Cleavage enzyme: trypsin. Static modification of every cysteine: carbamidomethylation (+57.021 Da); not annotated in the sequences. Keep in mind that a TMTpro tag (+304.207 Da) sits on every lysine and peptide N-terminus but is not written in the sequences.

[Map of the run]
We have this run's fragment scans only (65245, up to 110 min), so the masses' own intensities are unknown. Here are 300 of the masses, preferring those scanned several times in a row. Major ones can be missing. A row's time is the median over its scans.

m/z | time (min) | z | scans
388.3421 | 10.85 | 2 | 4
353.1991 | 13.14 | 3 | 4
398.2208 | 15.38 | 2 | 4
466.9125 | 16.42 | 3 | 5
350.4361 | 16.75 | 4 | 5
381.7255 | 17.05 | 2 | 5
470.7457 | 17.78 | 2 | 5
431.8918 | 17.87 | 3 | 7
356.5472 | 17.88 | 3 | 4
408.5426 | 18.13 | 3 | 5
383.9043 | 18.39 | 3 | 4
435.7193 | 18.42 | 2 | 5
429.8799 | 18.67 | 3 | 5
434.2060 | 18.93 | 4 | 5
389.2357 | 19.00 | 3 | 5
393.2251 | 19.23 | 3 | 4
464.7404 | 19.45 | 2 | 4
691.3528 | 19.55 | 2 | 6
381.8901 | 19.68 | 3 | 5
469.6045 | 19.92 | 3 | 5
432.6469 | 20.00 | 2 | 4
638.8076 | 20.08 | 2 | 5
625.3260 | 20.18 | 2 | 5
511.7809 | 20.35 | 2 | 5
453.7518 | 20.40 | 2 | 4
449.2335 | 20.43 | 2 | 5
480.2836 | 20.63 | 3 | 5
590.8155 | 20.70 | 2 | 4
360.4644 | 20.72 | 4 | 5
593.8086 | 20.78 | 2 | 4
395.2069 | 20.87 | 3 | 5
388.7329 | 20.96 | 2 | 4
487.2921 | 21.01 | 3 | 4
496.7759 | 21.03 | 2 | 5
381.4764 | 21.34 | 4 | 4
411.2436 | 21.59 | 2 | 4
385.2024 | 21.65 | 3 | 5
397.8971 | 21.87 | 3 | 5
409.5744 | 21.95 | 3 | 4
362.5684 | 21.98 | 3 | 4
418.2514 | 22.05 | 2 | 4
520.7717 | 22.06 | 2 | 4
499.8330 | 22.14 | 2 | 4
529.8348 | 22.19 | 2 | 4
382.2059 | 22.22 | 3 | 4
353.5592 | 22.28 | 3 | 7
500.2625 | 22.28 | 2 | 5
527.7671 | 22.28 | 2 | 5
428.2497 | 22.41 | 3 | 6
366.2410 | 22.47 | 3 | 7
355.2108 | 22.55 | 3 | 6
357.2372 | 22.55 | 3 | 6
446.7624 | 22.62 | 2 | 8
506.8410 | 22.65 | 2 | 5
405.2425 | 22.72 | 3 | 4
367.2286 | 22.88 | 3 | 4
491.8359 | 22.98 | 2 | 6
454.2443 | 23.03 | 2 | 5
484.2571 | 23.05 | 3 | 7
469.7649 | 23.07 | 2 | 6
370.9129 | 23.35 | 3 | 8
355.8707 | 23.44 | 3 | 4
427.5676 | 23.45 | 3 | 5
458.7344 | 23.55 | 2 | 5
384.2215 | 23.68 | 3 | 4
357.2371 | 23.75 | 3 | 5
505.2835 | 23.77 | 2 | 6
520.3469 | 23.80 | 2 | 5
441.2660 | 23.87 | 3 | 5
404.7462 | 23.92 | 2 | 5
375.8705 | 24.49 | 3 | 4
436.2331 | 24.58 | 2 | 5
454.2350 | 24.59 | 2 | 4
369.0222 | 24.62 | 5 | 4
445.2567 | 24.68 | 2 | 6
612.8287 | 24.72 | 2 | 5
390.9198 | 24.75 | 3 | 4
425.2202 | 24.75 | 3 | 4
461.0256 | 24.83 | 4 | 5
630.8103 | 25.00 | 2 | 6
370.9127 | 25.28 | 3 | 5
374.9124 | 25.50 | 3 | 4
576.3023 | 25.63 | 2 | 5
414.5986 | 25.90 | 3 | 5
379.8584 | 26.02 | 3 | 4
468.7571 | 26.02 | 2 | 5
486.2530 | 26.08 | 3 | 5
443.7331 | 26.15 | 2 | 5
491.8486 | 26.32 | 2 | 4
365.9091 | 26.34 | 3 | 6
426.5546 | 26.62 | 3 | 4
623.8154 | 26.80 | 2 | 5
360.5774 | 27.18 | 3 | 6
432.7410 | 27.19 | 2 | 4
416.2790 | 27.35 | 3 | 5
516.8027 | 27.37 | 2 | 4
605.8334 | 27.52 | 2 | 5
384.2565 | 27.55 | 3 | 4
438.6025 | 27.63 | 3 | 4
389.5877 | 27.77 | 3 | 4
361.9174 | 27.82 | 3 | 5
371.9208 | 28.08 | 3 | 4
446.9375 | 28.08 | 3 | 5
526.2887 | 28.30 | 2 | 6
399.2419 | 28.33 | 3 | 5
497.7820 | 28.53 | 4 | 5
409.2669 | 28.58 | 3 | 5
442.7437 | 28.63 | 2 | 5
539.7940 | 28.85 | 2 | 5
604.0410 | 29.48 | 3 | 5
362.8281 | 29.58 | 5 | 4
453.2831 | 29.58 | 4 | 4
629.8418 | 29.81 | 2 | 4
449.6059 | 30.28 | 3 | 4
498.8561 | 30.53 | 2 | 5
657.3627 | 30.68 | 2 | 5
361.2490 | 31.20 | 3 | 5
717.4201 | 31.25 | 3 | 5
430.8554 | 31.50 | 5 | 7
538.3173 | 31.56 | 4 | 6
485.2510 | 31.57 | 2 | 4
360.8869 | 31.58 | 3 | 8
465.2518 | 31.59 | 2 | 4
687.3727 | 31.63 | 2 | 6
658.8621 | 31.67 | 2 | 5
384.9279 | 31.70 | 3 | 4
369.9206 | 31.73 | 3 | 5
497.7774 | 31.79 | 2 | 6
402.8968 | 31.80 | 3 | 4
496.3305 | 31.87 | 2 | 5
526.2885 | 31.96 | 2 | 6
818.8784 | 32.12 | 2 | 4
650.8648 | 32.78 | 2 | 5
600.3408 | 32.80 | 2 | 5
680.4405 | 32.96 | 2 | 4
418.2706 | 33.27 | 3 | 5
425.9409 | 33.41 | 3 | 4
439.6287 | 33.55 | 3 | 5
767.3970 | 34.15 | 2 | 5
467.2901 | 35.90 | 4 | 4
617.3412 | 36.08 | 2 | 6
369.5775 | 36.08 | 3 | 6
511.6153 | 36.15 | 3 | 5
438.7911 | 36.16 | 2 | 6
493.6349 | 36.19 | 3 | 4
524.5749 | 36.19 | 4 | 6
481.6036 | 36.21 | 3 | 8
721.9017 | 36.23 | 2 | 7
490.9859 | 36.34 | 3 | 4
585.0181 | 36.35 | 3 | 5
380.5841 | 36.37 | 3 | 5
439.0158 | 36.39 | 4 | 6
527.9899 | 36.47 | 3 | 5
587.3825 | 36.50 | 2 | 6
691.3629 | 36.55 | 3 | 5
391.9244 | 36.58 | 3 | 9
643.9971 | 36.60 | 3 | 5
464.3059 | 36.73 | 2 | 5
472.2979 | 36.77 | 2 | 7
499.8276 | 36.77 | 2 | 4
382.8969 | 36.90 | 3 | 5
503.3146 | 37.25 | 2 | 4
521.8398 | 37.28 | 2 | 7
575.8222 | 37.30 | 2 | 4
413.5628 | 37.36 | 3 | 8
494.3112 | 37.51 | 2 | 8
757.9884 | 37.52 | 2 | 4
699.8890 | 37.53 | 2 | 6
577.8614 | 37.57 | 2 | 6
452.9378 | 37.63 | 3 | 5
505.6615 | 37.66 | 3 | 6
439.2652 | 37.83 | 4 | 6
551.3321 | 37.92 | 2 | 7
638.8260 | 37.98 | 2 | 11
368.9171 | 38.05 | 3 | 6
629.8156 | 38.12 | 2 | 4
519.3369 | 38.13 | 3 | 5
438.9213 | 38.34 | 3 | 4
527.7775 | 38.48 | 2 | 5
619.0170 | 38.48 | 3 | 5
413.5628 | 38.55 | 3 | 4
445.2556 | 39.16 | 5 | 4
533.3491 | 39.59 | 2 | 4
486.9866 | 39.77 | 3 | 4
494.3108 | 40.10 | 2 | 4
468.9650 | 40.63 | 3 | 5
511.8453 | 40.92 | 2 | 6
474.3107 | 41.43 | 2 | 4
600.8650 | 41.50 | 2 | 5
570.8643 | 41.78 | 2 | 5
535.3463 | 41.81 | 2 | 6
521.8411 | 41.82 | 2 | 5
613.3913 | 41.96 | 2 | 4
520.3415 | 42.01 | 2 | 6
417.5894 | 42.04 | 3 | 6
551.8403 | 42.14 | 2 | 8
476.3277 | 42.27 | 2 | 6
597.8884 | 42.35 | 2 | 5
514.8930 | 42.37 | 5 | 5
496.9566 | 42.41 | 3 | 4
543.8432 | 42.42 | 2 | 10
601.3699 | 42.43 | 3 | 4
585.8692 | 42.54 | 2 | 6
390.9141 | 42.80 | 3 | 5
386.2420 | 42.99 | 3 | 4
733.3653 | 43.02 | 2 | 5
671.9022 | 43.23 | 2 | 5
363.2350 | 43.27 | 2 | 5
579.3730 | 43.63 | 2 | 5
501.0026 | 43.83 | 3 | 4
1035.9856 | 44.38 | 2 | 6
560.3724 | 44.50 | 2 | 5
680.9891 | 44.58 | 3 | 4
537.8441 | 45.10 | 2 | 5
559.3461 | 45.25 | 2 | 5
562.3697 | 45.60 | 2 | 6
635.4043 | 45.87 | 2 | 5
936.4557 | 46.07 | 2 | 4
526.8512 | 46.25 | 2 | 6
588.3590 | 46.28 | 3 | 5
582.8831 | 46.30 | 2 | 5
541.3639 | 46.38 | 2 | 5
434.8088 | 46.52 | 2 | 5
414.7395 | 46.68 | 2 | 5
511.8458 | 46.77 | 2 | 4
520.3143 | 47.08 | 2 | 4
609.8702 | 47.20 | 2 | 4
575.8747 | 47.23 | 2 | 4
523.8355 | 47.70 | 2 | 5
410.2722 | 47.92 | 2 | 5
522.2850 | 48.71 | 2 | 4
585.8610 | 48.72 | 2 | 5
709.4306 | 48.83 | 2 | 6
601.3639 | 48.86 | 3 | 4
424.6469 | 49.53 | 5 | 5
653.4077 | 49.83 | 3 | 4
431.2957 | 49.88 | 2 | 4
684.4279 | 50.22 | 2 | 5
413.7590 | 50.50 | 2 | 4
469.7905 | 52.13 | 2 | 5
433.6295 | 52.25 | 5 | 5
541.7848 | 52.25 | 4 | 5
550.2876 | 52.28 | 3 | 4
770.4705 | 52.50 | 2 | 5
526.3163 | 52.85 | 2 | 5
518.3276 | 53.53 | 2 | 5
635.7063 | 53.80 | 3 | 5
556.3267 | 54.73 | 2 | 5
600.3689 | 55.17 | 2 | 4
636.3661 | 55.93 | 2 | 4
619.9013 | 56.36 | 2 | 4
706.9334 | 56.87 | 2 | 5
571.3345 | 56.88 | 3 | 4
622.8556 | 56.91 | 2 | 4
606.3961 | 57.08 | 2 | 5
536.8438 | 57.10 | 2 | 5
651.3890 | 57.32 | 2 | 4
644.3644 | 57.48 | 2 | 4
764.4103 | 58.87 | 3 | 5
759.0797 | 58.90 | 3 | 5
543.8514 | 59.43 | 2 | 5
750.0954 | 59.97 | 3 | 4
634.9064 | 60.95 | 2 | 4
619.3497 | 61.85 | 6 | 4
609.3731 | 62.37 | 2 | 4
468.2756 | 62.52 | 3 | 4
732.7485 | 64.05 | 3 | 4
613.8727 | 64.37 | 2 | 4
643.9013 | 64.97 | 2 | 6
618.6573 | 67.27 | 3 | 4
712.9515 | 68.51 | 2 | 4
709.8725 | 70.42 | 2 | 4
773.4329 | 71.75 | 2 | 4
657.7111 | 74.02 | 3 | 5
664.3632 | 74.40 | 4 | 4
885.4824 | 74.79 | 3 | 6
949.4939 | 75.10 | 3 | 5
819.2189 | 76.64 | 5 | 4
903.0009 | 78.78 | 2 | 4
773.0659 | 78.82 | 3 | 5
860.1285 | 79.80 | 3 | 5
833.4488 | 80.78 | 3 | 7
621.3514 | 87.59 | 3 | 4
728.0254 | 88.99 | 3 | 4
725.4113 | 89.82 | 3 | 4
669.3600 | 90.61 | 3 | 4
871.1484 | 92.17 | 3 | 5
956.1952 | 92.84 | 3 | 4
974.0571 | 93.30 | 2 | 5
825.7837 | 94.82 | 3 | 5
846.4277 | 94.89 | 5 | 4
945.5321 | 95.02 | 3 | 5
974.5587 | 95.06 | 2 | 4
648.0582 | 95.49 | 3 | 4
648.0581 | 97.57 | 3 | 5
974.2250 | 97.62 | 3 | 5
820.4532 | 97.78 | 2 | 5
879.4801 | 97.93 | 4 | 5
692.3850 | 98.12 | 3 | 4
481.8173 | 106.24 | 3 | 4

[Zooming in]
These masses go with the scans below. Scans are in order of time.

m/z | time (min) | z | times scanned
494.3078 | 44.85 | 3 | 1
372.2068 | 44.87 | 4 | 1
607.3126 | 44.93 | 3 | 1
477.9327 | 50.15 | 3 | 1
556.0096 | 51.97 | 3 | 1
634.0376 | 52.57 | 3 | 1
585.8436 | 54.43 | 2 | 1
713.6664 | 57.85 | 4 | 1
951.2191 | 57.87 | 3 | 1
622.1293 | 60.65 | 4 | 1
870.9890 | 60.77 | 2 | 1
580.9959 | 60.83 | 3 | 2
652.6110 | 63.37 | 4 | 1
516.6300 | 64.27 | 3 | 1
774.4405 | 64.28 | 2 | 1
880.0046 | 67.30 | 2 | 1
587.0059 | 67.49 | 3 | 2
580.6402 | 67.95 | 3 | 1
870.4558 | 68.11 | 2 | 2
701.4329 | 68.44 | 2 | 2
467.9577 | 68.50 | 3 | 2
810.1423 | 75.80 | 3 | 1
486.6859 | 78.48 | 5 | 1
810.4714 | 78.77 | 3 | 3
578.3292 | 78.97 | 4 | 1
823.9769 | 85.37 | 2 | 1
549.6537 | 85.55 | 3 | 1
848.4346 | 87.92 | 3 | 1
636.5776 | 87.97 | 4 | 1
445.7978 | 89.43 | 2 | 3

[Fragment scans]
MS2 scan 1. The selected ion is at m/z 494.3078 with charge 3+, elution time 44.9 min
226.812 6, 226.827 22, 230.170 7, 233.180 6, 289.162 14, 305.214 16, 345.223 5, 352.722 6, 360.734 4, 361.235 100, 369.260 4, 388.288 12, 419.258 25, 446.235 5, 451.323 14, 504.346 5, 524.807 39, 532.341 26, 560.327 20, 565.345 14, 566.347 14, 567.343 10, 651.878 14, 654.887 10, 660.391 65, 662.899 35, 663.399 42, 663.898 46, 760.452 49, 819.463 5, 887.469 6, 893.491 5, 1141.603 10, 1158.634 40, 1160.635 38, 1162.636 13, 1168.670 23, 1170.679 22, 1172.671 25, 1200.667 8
Plausible peptides: {"NLIDNRK": "85%"}
Assignments:
m/z 305.21: intact tag
m/z 352.72: y3-NH3++
m/z 361.24: y3++
m/z 419.26: b1+
m/z 451.32: y1+
m/z 504.35: a2+
m/z 532.34: b2+
m/z 760.45: b4+
m/z 819.46: y4-NH3+

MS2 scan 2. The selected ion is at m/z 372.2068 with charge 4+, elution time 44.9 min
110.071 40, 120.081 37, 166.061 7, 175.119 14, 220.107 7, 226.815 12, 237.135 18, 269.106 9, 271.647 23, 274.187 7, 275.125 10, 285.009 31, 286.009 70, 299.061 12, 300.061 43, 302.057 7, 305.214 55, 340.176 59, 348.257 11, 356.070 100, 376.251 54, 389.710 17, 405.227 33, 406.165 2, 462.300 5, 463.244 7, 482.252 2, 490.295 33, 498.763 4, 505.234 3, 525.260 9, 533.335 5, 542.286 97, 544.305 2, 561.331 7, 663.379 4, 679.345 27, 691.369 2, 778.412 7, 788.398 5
Plausible peptides: {"ANAFVHHMVR": "99%"}
Assignments:
m/z 110.07: Imm-H
m/z 120.08: Imm-F
m/z 175.12: y1+
m/z 237.14: int(VH)
m/z 269.11: int(HM)
m/z 271.65: y4++
m/z 274.19: y2+
m/z 275.13: int(HH)
m/z 305.21: intact tag
m/z 340.18: y5++
m/z 348.26: a1+
m/z 376.25: b1+
m/z 389.71: y6++
m/z 405.23: y3+
m/z 406.17: int(HHM)
m/z 462.30: a2+
m/z 463.24: y7++
m/z 490.30: b2+
m/z 498.76: y8++
m/z 505.23: int(VHHM)
m/z 525.26: y4-NH3+
m/z 533.34: a3+
m/z 542.29: y4+
m/z 544.31: b3-NH3+
m/z 561.33: b3+
m/z 679.35: y5+
m/z 691.37: b4-NH3+
m/z 778.41: y6+

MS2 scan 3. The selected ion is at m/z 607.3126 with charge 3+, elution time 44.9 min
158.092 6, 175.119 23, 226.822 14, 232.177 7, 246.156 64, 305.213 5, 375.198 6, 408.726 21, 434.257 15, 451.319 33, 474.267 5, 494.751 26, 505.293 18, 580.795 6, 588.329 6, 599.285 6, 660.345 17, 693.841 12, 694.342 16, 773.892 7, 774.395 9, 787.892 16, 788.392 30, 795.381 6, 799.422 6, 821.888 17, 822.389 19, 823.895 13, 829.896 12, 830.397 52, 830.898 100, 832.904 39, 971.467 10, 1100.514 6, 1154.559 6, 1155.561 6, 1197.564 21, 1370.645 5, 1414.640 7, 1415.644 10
Plausible peptides: {"EATPEGDRWVEAR": "99%"}
Assignments:
m/z 158.09: y1-NH3+
m/z 175.12: y1+
m/z 246.16: y2+
m/z 305.21: intact tag
m/z 375.20: y3+
m/z 408.73: y6++
m/z 434.26: b1+
m/z 474.27: y4+
m/z 494.75: y8++
m/z 505.29: b2+
m/z 580.80: b8++
m/z 588.33: b3-H2O+
m/z 599.29: y10-NH3++
m/z 660.35: y5+
m/z 693.84: y12++
m/z 694.34: y12++ iso1
m/z 787.89: b11++
m/z 788.39: b11++ iso1
m/z 799.42: y6-NH3+
m/z 971.47: y8-NH3+
m/z 1100.51: y9-NH3+
m/z 1197.56: y10-NH3+

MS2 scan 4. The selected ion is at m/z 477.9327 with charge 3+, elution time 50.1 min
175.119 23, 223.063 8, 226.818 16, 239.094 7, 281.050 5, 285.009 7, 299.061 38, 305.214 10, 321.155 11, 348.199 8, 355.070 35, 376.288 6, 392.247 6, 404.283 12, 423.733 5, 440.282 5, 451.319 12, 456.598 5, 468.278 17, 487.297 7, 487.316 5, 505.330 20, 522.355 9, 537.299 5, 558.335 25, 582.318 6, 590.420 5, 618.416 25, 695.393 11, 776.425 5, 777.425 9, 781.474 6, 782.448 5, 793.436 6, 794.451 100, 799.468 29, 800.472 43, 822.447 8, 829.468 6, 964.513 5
Plausible peptides: {"VM[Oxidation]WHAAQIR": "99%"}
Assignments:
m/z 175.12: y1+
m/z 305.21: intact tag
m/z 348.20: y6++
m/z 376.29: a1+
m/z 404.28: b1+
m/z 456.60: precursor-CH4SO+++
m/z 487.30: y4+
m/z 487.32: b2-CH4SO+
m/z 558.34: y5+
m/z 695.39: y6+
m/z 964.51: y8-CH4SO+

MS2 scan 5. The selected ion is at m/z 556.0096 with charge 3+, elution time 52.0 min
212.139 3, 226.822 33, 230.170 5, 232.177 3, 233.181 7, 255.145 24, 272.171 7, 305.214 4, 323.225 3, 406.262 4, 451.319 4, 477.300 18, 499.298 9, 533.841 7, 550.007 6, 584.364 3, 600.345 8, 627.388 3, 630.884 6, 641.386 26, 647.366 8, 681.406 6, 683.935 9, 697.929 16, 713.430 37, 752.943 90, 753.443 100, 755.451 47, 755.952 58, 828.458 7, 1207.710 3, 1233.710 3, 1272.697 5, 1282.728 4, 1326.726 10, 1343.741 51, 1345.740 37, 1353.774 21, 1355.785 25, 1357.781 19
Plausible peptides: {"TKDITGGLPR": "99%"}
Assignments:
m/z 255.15: y2-NH3+
m/z 272.17: y2+
m/z 305.21: intact tag
m/z 406.26: b1+
m/z 477.30: b3++
m/z 499.30: y5+
m/z 533.84: b4++
m/z 550.01: precursor-H2O+++
m/z 584.36: b5++
m/z 600.35: y6+
m/z 630.88: y9++
m/z 641.39: b7++
m/z 697.93: b8++
m/z 713.43: y7+
m/z 828.46: y8+
m/z 1207.71: b6-NH3+

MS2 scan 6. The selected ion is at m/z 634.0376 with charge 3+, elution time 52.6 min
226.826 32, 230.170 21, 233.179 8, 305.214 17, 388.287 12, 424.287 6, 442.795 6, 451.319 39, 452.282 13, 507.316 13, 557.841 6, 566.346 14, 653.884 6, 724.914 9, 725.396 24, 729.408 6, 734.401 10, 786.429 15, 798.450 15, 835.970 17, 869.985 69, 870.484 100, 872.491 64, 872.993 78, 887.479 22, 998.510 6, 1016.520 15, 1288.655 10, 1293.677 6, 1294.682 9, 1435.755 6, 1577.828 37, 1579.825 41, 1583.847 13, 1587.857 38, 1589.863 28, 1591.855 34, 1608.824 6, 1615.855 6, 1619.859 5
Plausible peptides: {"FKETGYDK": "99%"}
Assignments:
m/z 305.21: intact tag
m/z 424.29: a1+
m/z 442.80: b2++
m/z 451.32: y1+
m/z 452.28: b1+
m/z 507.32: b3++
m/z 557.84: b4++
m/z 566.35: y2+
m/z 724.91: y7++
m/z 725.40: b7++
m/z 729.41: y3+
m/z 786.43: y4+
m/z 887.48: y5+
m/z 998.51: y6-H2O+
m/z 1016.52: y6+

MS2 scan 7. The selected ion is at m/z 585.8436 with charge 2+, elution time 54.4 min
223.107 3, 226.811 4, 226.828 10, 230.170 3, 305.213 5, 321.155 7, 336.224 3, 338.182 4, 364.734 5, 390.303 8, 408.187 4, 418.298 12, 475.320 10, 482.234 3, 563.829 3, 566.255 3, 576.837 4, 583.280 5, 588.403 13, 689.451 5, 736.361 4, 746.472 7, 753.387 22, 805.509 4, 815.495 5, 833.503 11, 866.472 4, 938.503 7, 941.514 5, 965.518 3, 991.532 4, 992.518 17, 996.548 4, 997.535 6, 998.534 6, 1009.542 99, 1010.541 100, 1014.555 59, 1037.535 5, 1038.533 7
Plausible peptides: {"IGLTGSYR": "99%"}
Assignments:
m/z 305.21: intact tag
m/z 321.16: y2-NH3+
m/z 338.18: y2+
m/z 390.30: a1+
m/z 408.19: y3-NH3+
m/z 418.30: b1+
m/z 475.32: b2+
m/z 482.23: y4+
m/z 566.26: y5-NH3+
m/z 576.84: precursor-H2O++
m/z 583.28: y5+
m/z 588.40: b3+
m/z 689.45: b4+
m/z 736.36: y7-NH3+
m/z 746.47: b5+
m/z 753.39: y7+
m/z 805.51: a6+
m/z 815.50: b6-H2O+
m/z 833.50: b6+

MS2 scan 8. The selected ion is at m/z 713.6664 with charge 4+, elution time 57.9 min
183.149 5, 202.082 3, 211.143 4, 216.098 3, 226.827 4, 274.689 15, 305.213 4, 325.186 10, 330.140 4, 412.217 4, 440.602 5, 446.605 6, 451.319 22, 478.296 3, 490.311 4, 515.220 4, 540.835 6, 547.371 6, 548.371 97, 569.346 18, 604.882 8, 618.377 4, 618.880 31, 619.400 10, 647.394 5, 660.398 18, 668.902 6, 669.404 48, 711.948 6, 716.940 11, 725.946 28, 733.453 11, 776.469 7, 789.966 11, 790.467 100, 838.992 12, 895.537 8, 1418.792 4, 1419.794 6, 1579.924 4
Plausible peptides: {"GKANTGVTLEPINSQNAPK": "99%"}
Assignments:
m/z 183.15: int(PI-CO)
m/z 202.08: int(NS)
m/z 211.14: int(PI)
m/z 216.10: int(NT)
m/z 274.69: y2++
m/z 305.21: intact tag
m/z 325.19: int(PIN)
m/z 330.14: int(NSQ)
m/z 412.22: int(PINS)
m/z 451.32: y1+
m/z 490.31: b4++
m/z 540.84: b5++
m/z 548.37: y2+
m/z 569.35: b6++
m/z 618.88: b7++
m/z 660.40: b8-H2O++
m/z 669.40: b8++
m/z 716.94: b9-H2O++
m/z 725.95: b9++
m/z 733.45: y4+
m/z 790.47: b10++
m/z 838.99: b11++
m/z 895.54: b12++
m/z 1579.92: b10+

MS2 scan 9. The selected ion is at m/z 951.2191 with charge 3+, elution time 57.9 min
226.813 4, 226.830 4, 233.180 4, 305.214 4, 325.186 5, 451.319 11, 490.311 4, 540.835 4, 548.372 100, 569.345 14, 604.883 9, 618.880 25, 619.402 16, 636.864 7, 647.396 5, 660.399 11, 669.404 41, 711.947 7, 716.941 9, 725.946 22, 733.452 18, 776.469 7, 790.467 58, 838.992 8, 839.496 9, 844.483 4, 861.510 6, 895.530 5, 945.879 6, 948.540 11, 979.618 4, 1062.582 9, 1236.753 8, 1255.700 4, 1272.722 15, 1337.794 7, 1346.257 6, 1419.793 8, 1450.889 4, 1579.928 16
Same neutral mass as scan 8, in a different charge state and at about the same time. Recurring here: scan 8's b9++, b10+, b10++, b11++, b12++, y1+, y2+ and y4+.
Plausible peptides: {"GKANTGVTLEPINSQNAPK": "99%"}
Assignments:
m/z 305.21: intact tag
m/z 325.19: int(PIN)
m/z 451.32: y1+
m/z 490.31: b4++
m/z 540.84: b5++
m/z 548.37: y2+
m/z 569.35: b6++
m/z 618.88: b7++
m/z 619.40: y3+
m/z 636.86: y9++
m/z 660.40: b8-H2O++
m/z 669.40: b8++
m/z 716.94: b9-H2O++
m/z 725.95: b9++
m/z 733.45: y4+
m/z 790.47: b10++
m/z 838.99: b11++
m/z 839.50: b11++ iso1
m/z 844.48: y5-NH3+
m/z 861.51: y5+
m/z 895.53: b12++
m/z 948.54: y6+
m/z 979.62: b4+
m/z 1062.58: y7+
m/z 1236.75: b7+
m/z 1255.70: y9-NH3+
m/z 1272.72: y9+
m/z 1337.79: b8+
m/z 1450.89: b9+
m/z 1579.93: b10+

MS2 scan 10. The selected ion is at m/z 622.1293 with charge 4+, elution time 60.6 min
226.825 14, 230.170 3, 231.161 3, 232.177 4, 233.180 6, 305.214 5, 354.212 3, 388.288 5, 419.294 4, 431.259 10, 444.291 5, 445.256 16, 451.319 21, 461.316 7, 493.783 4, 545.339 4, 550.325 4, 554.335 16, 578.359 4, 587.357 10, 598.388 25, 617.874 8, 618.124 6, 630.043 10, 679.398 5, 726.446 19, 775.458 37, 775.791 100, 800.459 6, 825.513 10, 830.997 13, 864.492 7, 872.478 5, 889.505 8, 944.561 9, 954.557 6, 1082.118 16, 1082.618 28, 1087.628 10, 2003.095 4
Plausible peptides: {"RPTTEPLKEVQFK": "99%"}
Assignments:
m/z 231.16: b1++
m/z 305.21: intact tag
m/z 445.26: b5++
m/z 451.32: y1+
m/z 461.32: b1+
m/z 493.78: b6++
m/z 550.33: b7++
m/z 554.34: b9+++
m/z 587.36: b10+++
m/z 598.39: y2+
m/z 617.87: precursor-NH3++++
m/z 618.12: precursor-NH3++++ iso1
m/z 630.04: b11+++
m/z 726.45: y3+
m/z 825.51: y4+
m/z 831.00: b9++
m/z 872.48: b5-NH3+
m/z 889.51: b5+
m/z 944.56: b11++
m/z 954.56: y5+
m/z 1082.62: b7-NH3+

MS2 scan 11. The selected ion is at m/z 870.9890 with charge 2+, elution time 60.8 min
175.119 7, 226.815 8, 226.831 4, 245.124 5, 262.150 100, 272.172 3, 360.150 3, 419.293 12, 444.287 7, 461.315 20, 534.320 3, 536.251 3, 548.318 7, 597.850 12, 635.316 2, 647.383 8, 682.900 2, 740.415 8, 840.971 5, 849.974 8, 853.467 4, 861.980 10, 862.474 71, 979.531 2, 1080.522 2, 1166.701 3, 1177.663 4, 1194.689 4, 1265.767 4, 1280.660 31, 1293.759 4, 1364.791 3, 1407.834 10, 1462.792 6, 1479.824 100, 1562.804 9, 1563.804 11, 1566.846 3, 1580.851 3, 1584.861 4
Plausible peptides: {"RPFYQVVVADSR": "99%"}
Assignments:
m/z 175.12: y1+
m/z 245.12: y2-NH3+
m/z 262.15: y2+
m/z 360.15: y3-NH3+
m/z 461.32: b1+
m/z 536.25: int(PFYQ)
m/z 548.32: b6++
m/z 597.85: b7++
m/z 635.32: int(PFYQV)
m/z 647.38: b8++
m/z 682.90: b9++
m/z 740.42: b10++
m/z 861.98: precursor-H2O++
m/z 862.47: precursor-NH3++
m/z 979.53: b5-NH3+
m/z 1166.70: a7+
m/z 1177.66: b7-NH3+
m/z 1194.69: b7+
m/z 1265.77: a8+
m/z 1280.66: y11+
m/z 1293.76: b8+
m/z 1364.79: b9+
m/z 1462.79: b10-NH3+
m/z 1479.82: b10+
m/z 1566.85: b11+

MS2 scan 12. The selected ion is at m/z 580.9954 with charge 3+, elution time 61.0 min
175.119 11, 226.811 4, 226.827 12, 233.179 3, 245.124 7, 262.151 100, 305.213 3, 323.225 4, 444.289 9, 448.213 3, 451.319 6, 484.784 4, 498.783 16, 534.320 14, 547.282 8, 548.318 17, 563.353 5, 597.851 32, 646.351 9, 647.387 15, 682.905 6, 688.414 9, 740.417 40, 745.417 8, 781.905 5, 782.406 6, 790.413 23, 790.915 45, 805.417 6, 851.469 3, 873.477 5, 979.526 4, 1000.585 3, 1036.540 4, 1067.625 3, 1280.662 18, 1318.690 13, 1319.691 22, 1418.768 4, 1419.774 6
Same neutral mass as scan 11, in a different charge state and at about the same time. Recurring here: scan 11's b6++, b7++, b8++, b9++, b10++, y1+, y2+ and y11+.
Plausible peptides: {"RPFYQVVVADSR": "99%"}
Assignments:
m/z 175.12: y1+
m/z 245.12: y2-NH3+
m/z 262.15: y2+
m/z 305.21: intact tag
m/z 448.21: y4+
m/z 498.78: b5++
m/z 547.28: y5+
m/z 548.32: b6++
m/z 597.85: b7++
m/z 646.35: y6+
m/z 647.39: b8++
m/z 682.91: b9++
m/z 688.41: b3-NH3+
m/z 740.42: b10++
m/z 745.42: y7+
m/z 851.47: b4-NH3+
m/z 873.48: y8+
m/z 979.53: b5-NH3+
m/z 1036.54: y9+
m/z 1280.66: y11+

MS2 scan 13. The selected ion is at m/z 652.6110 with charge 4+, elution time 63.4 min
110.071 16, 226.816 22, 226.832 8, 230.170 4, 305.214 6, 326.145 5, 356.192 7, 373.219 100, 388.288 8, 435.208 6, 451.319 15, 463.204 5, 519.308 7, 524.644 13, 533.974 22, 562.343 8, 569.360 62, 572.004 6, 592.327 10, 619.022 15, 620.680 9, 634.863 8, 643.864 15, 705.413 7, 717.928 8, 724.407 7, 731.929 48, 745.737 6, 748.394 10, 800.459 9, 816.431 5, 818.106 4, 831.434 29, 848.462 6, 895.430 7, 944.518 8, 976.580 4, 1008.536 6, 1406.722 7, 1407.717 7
Plausible peptides: {"SAELKPGGNHIM[Oxidation]LFDPTR": "90%"}
Assignments:
m/z 110.07: Imm-H
m/z 305.21: intact tag
m/z 326.15: int(PGGN)
m/z 356.19: y3-NH3+
m/z 373.22: y3+
m/z 463.20: int(PGGNH)
m/z 533.97: b10+++
m/z 569.36: b5++
m/z 592.33: b3+
m/z 620.68: b12+++
m/z 705.41: b4+
m/z 731.93: b9++
m/z 745.74: b15+++
m/z 748.39: y6+
m/z 800.46: b10++
m/z 831.43: y7-CH4SO+
m/z 895.43: y7+
m/z 944.52: y8-CH4SO+
m/z 1406.72: y13-CH4SO+
m/z 1407.72: y13-CH4SO+ iso1

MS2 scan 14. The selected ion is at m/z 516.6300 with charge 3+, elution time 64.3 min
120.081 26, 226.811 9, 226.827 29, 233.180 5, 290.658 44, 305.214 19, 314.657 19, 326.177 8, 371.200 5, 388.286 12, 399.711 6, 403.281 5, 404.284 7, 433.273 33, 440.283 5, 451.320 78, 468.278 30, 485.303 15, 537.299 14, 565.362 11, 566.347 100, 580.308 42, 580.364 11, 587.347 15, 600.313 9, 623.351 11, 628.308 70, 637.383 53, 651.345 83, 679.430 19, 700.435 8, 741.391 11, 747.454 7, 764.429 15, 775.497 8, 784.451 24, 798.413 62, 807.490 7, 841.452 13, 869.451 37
Plausible peptides: {"YCLGAIDK": "75%", "YCLGALDK": "20%"}
Mass alone cannot separate the I and L versions.
Assignments, taking the likeliest candidate:
m/z 305.21: intact tag
m/z 440.28: a1+
m/z 451.32: y1+
m/z 468.28: b1+
m/z 566.35: y2+
m/z 600.31: a2+
m/z 628.31: b2+
m/z 679.43: y3+
m/z 741.39: b3+
m/z 798.41: b4+
m/z 807.49: y5+
m/z 841.45: a5+
m/z 869.45: b5+

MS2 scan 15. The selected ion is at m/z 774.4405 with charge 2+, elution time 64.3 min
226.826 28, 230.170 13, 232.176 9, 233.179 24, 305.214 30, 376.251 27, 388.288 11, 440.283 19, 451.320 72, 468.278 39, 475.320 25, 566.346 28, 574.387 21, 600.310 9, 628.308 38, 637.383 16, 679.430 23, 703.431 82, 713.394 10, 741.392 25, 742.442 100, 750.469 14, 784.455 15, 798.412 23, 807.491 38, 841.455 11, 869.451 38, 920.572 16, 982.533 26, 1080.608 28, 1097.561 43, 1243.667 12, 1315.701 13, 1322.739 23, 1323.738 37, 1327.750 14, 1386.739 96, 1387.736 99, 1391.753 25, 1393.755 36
Plausible peptides: {"YCLGAIDK": "75%", "YCLGALDK": "20%"}
Mass alone cannot separate the I and L versions.
Assignments, taking the likeliest candidate:
m/z 305.21: intact tag
m/z 440.28: a1+
m/z 451.32: y1+
m/z 468.28: b1+
m/z 566.35: y2+
m/z 600.31: a2+
m/z 628.31: b2+
m/z 679.43: y3+
m/z 713.39: a3+
m/z 741.39: b3+
m/z 750.47: y4+
m/z 798.41: b4+
m/z 807.49: y5+
m/z 841.46: a5+
m/z 869.45: b5+
m/z 920.57: y6+
m/z 982.53: b6+
m/z 1080.61: y7+
m/z 1097.56: b7+

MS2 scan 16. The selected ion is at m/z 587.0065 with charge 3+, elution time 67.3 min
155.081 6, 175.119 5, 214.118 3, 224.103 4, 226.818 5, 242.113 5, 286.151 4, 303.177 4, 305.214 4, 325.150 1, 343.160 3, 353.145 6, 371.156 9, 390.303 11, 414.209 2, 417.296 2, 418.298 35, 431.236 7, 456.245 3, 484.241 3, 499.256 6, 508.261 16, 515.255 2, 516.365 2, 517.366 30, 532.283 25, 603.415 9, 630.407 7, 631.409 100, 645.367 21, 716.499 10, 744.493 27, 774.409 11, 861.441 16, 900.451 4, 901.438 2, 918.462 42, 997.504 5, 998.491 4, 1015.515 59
Plausible peptides: {"IVNLPGSEITQQR": "99%"}
Assignments:
m/z 155.08: int(PG)
m/z 175.12: y1+
m/z 214.12: int(VN)
m/z 224.10: int(PGS-H2O)
m/z 242.11: int(PGS)
m/z 286.15: y2-NH3+
m/z 303.18: y2+
m/z 305.21: intact tag
m/z 371.16: int(PGSE)
m/z 390.30: a1+
m/z 414.21: y3-NH3+
m/z 418.30: b1+
m/z 431.24: y3+
m/z 484.24: int(PGSEI)
m/z 499.26: y9-H2O++
m/z 508.26: y9++
m/z 515.26: y4-NH3+
m/z 517.37: b2+
m/z 532.28: y4+
m/z 603.42: a3+
m/z 631.41: b3+
m/z 645.37: y5+
m/z 716.50: a4+
m/z 744.49: b4+
m/z 774.41: y6+
m/z 861.44: y7+
m/z 900.45: y8-H2O+
m/z 901.44: y8-NH3+
m/z 918.46: y8+
m/z 997.50: y9-H2O+
m/z 998.49: y9-NH3+
m/z 1015.52: y9+

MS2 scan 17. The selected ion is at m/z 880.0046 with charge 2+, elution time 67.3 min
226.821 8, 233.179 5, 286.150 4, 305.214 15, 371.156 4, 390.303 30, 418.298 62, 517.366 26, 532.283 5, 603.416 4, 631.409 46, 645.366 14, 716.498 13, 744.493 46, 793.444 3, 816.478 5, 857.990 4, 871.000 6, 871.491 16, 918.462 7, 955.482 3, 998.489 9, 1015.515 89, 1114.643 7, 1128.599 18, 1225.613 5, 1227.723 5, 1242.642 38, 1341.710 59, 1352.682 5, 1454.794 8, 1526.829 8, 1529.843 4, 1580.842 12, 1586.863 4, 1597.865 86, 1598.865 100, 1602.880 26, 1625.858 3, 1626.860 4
Same neutral mass as scan 16, at another charge and at about the same time. Recurring here: scan 16's b1+, b2+, b3+, b4+, y4+, y5+, y8+ and y9+.
Plausible peptides: {"IVNLPGSEITQQR": "99%"}
Assignments:
m/z 286.15: y2-NH3+
m/z 305.21: intact tag
m/z 371.16: int(PGSE)
m/z 390.30: a1+
m/z 418.30: b1+
m/z 517.37: b2+
m/z 532.28: y4+
m/z 603.42: a3+
m/z 631.41: b3+
m/z 645.37: y5+
m/z 716.50: a4+
m/z 744.49: b4+
m/z 871.00: precursor-H2O++
m/z 871.49: precursor-NH3++
m/z 918.46: y8+
m/z 998.49: y9-NH3+
m/z 1015.52: y9+
m/z 1114.64: b8+
m/z 1128.60: y10+
m/z 1225.61: y11-NH3+
m/z 1227.72: b9+
m/z 1242.64: y11+
m/z 1341.71: y12+

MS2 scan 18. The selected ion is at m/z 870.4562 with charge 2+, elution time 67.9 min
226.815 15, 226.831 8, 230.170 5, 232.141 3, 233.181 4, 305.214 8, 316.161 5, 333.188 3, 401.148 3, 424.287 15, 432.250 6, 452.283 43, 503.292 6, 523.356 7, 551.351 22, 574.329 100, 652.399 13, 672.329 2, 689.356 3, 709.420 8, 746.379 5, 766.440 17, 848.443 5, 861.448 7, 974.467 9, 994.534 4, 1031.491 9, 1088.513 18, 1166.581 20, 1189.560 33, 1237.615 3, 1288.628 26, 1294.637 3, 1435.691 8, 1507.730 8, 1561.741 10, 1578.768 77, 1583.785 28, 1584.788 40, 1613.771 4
Plausible peptides: {"FVTGGPMGDAGLTGR": "99%"}
Assignments:
m/z 232.14: y2+
m/z 305.21: intact tag
m/z 316.16: y3-NH3+
m/z 333.19: y3+
m/z 401.15: int(PMGD)
m/z 424.29: a1+
m/z 452.28: b1+
m/z 503.29: y5+
m/z 523.36: a2+
m/z 551.35: b2+
m/z 574.33: y6+
m/z 652.40: b3+
m/z 672.33: y7-NH3+
m/z 689.36: y7+
m/z 709.42: b4+
m/z 746.38: y8+
m/z 766.44: b5+
m/z 861.45: precursor-H2O++
m/z 974.47: y10+
m/z 994.53: b7+
m/z 1031.49: y11+
m/z 1088.51: y12+
m/z 1166.58: b9+
m/z 1189.56: y13+
m/z 1237.62: b10+
m/z 1288.63: y14+
m/z 1294.64: b11+

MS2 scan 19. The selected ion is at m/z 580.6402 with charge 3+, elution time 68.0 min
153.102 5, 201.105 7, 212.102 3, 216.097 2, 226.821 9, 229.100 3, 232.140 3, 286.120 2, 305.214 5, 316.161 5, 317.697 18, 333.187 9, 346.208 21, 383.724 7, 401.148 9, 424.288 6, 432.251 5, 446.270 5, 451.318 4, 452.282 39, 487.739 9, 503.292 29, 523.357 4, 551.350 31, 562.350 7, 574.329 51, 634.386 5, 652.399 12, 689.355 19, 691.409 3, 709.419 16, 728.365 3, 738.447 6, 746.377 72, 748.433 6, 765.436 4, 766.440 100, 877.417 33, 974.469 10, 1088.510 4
The same neutral mass as scan 18, in a different charge state and at about the same time. The peaks in common include scan 18's y2+, y3+, y5+, y6+, y7+, y8+, y10+ and y12+.
Plausible peptides: {"FVTGGPMGDAGLTGR": "99%"}
Assignments:
m/z 201.11: int(PM-CO)
m/z 212.10: int(GGP)
m/z 216.10: int(TGG)
m/z 229.10: int(PM)
m/z 232.14: y2+
m/z 286.12: int(GPM)
m/z 305.21: intact tag
m/z 316.16: y3-NH3+
m/z 333.19: y3+
m/z 401.15: int(PMGD)
m/z 424.29: a1+
m/z 446.27: y4+
m/z 452.28: b1+
m/z 487.74: y10++
m/z 503.29: y5+
m/z 523.36: a2+
m/z 551.35: b2+
m/z 574.33: y6+
m/z 634.39: b3-H2O+
m/z 652.40: b3+
m/z 689.36: y7+
m/z 691.41: b4-H2O+
m/z 709.42: b4+
m/z 728.37: y8-H2O+
m/z 738.45: a5+
m/z 746.38: y8+
m/z 748.43: b5-H2O+
m/z 766.44: b5+
m/z 877.42: y9+
m/z 974.47: y10+
m/z 1088.51: y12+

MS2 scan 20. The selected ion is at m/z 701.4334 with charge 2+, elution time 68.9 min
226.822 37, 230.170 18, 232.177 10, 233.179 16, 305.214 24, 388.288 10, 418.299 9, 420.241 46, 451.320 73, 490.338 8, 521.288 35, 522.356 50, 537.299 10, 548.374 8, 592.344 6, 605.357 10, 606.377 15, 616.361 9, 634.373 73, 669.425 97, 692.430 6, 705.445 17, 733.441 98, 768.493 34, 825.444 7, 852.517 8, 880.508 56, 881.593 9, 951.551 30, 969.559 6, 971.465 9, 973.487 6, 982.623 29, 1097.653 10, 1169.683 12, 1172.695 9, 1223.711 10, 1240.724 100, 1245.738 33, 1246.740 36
Plausible peptides: {"DTLVFAK": "99%"}
Assignments:
m/z 305.21: intact tag
m/z 420.24: b1+
m/z 451.32: y1+
m/z 521.29: b2+
m/z 522.36: y2+
m/z 606.38: a3+
m/z 616.36: b3-H2O+
m/z 634.37: b3+
m/z 669.43: y3+
m/z 692.43: precursor-H2O++
m/z 705.45: a4+
m/z 733.44: b4+
m/z 768.49: y4+
m/z 852.52: a5+
m/z 880.51: b5+
m/z 951.55: b6+
m/z 982.62: y6+

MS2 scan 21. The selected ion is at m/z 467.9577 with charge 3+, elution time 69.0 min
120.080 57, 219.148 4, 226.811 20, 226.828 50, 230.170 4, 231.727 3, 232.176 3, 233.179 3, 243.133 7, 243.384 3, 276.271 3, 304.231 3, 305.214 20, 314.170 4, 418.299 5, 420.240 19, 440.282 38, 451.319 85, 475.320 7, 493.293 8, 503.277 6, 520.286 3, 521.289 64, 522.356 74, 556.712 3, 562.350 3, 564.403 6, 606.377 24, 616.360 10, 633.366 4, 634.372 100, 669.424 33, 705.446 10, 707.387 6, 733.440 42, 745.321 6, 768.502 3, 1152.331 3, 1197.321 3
Same neutral mass as scan 20, in a different charge state and at about the same time. The peaks in common include scan 20's b1+, b2+, b3+, b4+, y1+, y2+ and y3+.
Plausible peptides: {"DTLVFAK": "99%"}
Assignments:
m/z 120.08: Imm-F
m/z 305.21: intact tag
m/z 420.24: b1+
m/z 451.32: y1+
m/z 493.29: a2+
m/z 503.28: b2-H2O+
m/z 521.29: b2+
m/z 522.36: y2+
m/z 606.38: a3+
m/z 616.36: b3-H2O+
m/z 634.37: b3+
m/z 669.42: y3+
m/z 705.45: a4+
m/z 733.44: b4+

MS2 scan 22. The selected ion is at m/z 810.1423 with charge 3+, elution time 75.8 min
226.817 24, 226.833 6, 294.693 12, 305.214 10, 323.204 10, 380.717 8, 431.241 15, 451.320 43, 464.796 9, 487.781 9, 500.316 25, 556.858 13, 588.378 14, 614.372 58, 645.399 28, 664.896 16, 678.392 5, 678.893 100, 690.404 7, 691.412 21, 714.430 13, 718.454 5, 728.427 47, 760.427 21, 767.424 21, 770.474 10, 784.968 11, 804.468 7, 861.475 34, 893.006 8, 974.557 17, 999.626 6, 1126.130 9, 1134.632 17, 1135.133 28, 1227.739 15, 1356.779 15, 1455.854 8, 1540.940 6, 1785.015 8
Plausible peptides: unknown

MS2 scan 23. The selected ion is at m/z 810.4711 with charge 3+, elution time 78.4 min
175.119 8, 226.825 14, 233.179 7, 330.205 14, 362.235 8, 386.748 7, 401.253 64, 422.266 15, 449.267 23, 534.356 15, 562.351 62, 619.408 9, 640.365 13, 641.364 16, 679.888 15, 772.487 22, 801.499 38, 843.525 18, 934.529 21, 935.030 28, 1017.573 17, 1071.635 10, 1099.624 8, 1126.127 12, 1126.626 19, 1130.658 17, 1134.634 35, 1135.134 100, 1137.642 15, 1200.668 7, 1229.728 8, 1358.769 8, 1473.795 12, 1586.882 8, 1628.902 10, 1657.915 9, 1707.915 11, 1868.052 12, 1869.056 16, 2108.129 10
Plausible peptides: {"GSLPIALDEVITDGHKR": "99%"}
Assignments:
m/z 175.12: y1+
m/z 362.24: b1+
m/z 401.25: y4++
m/z 449.27: b2+
m/z 534.36: a3+
m/z 562.35: b3+
m/z 679.89: y9++
m/z 772.49: b5+
m/z 801.50: y4+
m/z 843.53: b6+
m/z 934.53: y14++
m/z 935.03: y14++ iso1
m/z 1017.57: y6+
m/z 1071.64: b8+
m/z 1130.66: y7+
m/z 1200.67: b9+
m/z 1229.73: y8+
m/z 1358.77: y9+
m/z 1473.80: y10+
m/z 1586.88: y11+
m/z 1628.90: b13+
m/z 1657.92: y12+
m/z 1868.05: y14+
m/z 1869.06: y14+ iso1

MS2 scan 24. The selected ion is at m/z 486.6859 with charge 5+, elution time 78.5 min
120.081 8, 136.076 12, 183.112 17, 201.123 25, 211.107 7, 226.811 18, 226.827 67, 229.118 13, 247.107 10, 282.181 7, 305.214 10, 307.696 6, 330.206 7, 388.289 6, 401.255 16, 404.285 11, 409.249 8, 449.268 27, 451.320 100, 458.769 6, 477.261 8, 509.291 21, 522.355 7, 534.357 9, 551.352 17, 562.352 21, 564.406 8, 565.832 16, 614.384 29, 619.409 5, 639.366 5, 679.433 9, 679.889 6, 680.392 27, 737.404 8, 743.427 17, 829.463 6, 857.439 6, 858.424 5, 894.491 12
The same neutral mass as scan 23, at another charge and at about the same time. The peaks in common include scan 23's b2+, b3+, y4++ and y9++.
Plausible peptides: {"GSLPIALDEVITDGHKR": "99%"}
Assignments:
m/z 282.18: int(PIA)
m/z 305.21: intact tag
m/z 401.26: y4++
m/z 449.27: b2+
m/z 458.77: y5++
m/z 509.29: y6++
m/z 534.36: a3+
m/z 562.35: b3+
m/z 565.83: y7++
m/z 679.89: y9++
m/z 737.40: y10++
m/z 829.46: y12++

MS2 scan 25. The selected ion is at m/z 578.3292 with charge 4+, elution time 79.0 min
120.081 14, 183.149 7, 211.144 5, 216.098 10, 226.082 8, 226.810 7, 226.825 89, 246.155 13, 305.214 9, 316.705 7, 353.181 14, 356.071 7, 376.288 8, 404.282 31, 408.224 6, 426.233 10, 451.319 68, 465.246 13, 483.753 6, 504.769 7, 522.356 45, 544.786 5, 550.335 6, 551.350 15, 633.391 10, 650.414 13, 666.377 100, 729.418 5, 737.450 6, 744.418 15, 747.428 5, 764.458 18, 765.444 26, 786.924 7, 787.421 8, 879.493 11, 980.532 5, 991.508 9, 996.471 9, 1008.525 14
Plausible peptides: {"VFDVNEPLSQINQAK": "99%"}
Assignments:
m/z 120.08: Imm-F
m/z 183.15: int(PL-CO)
m/z 211.14: int(PL)
m/z 216.10: int(SQ)
m/z 305.21: intact tag
m/z 376.29: a1+
m/z 404.28: b1+
m/z 426.23: int(PLSQ)
m/z 451.32: y1+
m/z 522.36: y2+
m/z 551.35: b2+
m/z 633.39: y3-NH3+
m/z 650.41: y3+
m/z 666.38: b3+
m/z 737.45: a4+
m/z 747.43: b4-H2O+
m/z 764.46: y4+
m/z 765.44: b4+
m/z 879.49: b5+
m/z 980.53: a6+
m/z 991.51: b6-NH3+
m/z 1008.53: b6+

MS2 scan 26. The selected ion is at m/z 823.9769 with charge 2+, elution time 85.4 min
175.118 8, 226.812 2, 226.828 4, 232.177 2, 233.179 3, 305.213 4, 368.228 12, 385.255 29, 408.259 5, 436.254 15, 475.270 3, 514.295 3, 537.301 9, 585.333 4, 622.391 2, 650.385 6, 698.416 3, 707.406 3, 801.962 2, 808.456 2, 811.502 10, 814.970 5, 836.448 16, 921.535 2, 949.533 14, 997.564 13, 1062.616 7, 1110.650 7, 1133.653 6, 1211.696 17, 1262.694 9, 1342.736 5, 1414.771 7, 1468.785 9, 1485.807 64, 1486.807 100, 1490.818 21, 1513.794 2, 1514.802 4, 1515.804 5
Plausible peptides: {"MTIGEIIAEPLR": "99%"}
Assignments:
m/z 175.12: y1+
m/z 305.21: intact tag
m/z 368.23: y3-NH3+
m/z 385.26: y3+
m/z 408.26: a1+
m/z 436.25: b1+
m/z 514.30: y4+
m/z 537.30: b2+
m/z 585.33: y5+
m/z 622.39: a3+
m/z 650.39: b3+
m/z 698.42: y6+
m/z 707.41: b4+
m/z 808.46: a5+
m/z 811.50: y7+
m/z 814.97: precursor-H2O++
m/z 836.45: b5+
m/z 921.54: a6+
m/z 949.53: b6+
m/z 997.56: y9+
m/z 1062.62: b7+
m/z 1110.65: y10+
m/z 1133.65: b8+
m/z 1211.70: y11+
m/z 1262.69: b9+

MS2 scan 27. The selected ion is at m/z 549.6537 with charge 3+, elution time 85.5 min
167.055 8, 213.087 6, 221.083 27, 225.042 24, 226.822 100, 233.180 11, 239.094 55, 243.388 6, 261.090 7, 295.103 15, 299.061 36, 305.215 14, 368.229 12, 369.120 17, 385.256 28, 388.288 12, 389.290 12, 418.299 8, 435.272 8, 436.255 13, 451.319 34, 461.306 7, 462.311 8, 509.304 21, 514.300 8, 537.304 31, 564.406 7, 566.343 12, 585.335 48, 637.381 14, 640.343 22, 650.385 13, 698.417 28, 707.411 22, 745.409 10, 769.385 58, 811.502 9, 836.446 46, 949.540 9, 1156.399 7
The same neutral mass as scan 26, at another charge and at about the same time. The peaks in common include that scan's b4+, b5+, b6+, y3+, y4+, y5+, y6+ and y7+.
Plausible peptides: {"MTIGEIIAEPLR": "99%"}
Assignments:
m/z 305.22: intact tag
m/z 368.23: y3-NH3+
m/z 385.26: y3+
m/z 436.26: b1+
m/z 509.30: a2+
m/z 514.30: y4+
m/z 537.30: b2+
m/z 585.34: y5+
m/z 650.39: b3+
m/z 698.42: y6+
m/z 707.41: b4+
m/z 811.50: y7+
m/z 836.45: b5+
m/z 949.54: b6+

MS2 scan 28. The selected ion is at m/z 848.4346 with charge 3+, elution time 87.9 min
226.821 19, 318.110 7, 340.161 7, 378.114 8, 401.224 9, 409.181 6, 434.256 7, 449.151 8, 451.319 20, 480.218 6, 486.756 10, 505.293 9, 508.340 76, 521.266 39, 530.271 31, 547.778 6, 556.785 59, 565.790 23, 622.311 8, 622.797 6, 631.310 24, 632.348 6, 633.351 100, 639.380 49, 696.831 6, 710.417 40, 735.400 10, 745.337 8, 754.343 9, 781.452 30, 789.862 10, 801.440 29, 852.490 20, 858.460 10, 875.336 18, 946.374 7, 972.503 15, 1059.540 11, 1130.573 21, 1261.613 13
Plausible peptides: {"EAQPAGNSAMMDALAAAMGK": "99%"}
Assignments:
m/z 318.11: int(MDA)
m/z 340.16: int(PAGN)
m/z 378.11: int(MMD)
m/z 434.26: b1+
m/z 449.15: int(AMMD)
m/z 451.32: y1+
m/z 505.29: b2+
m/z 508.34: y2+
m/z 633.35: b3+
m/z 639.38: y3+
m/z 710.42: y4+
m/z 781.45: y5+
m/z 801.44: b5+
m/z 852.49: y6+
m/z 858.46: b6+
m/z 972.50: b7+
m/z 1059.54: b8+
m/z 1130.57: b9+
m/z 1261.61: b10+

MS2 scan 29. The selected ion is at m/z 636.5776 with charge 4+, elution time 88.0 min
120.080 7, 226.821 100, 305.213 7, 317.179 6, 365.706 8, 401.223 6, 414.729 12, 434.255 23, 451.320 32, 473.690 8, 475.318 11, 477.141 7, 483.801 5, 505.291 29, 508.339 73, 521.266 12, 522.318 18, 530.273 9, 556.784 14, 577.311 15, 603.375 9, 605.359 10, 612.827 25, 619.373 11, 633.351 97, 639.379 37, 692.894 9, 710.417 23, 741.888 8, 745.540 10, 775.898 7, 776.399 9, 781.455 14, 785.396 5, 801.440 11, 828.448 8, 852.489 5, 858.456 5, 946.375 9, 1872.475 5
The same neutral mass as scan 28, at another charge and at about the same time. The peaks in common include that scan's b5+, b6+, y1+, y2+, y3+, y4+, y5+ and y6+.
Plausible peptides: {"EAQPAGNSAMMDALAAAMGK": "99%"}
Assignments:
m/z 305.21: intact tag
m/z 434.26: b1+
m/z 451.32: y1+
m/z 505.29: b2+
m/z 508.34: y2+
m/z 605.36: a3+
m/z 633.35: b3+
m/z 639.38: y3+
m/z 710.42: y4+
m/z 781.46: y5+
m/z 801.44: b5+
m/z 852.49: y6+
m/z 858.46: b6+

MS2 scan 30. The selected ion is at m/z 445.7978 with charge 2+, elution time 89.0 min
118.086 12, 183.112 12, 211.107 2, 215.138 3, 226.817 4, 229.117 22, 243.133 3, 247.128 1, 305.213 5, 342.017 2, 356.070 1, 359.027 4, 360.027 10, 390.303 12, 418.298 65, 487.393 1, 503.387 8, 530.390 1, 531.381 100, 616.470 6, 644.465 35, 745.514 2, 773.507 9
Plausible peptides: none found

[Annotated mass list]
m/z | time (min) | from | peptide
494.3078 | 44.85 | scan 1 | NLIDNRK
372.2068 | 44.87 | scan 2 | ANAFVHHMVR
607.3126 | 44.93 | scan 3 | EATPEGDRWVEAR
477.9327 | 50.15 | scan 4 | VM[Oxidation]WHAAQIR
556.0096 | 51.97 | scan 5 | TKDITGGLPR
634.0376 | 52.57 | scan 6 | FKETGYDK
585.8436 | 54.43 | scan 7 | IGLTGSYR
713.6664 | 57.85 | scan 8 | GKANTGVTLEPINSQNAPK
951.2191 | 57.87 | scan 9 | GKANTGVTLEPINSQNAPK
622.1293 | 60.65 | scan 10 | RPTTEPLKEVQFK
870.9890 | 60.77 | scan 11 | RPFYQVVVADSR
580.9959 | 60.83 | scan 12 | RPFYQVVVADSR
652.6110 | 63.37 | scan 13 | SAELKPGGNHIM[Oxidation]LFDPTR
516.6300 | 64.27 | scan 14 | YCLGAIDK (I or L uncertain)
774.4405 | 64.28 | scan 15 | YCLGAIDK (I or L uncertain)
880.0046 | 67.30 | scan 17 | IVNLPGSEITQQR
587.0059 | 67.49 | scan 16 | IVNLPGSEITQQR
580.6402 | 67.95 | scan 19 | FVTGGPMGDAGLTGR
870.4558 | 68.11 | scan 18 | FVTGGPMGDAGLTGR
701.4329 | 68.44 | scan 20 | DTLVFAK
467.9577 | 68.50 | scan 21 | DTLVFAK
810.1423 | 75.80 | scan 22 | unlabelled
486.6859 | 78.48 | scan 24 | GSLPIALDEVITDGHKR
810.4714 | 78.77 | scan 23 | GSLPIALDEVITDGHKR
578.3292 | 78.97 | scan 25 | VFDVNEPLSQINQAK
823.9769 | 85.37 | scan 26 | MTIGEIIAEPLR
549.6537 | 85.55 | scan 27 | MTIGEIIAEPLR
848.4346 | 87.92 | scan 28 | EAQPAGNSAMMDALAAAMGK
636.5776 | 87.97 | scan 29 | EAQPAGNSAMMDALAAAMGK
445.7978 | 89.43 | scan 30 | unlabelled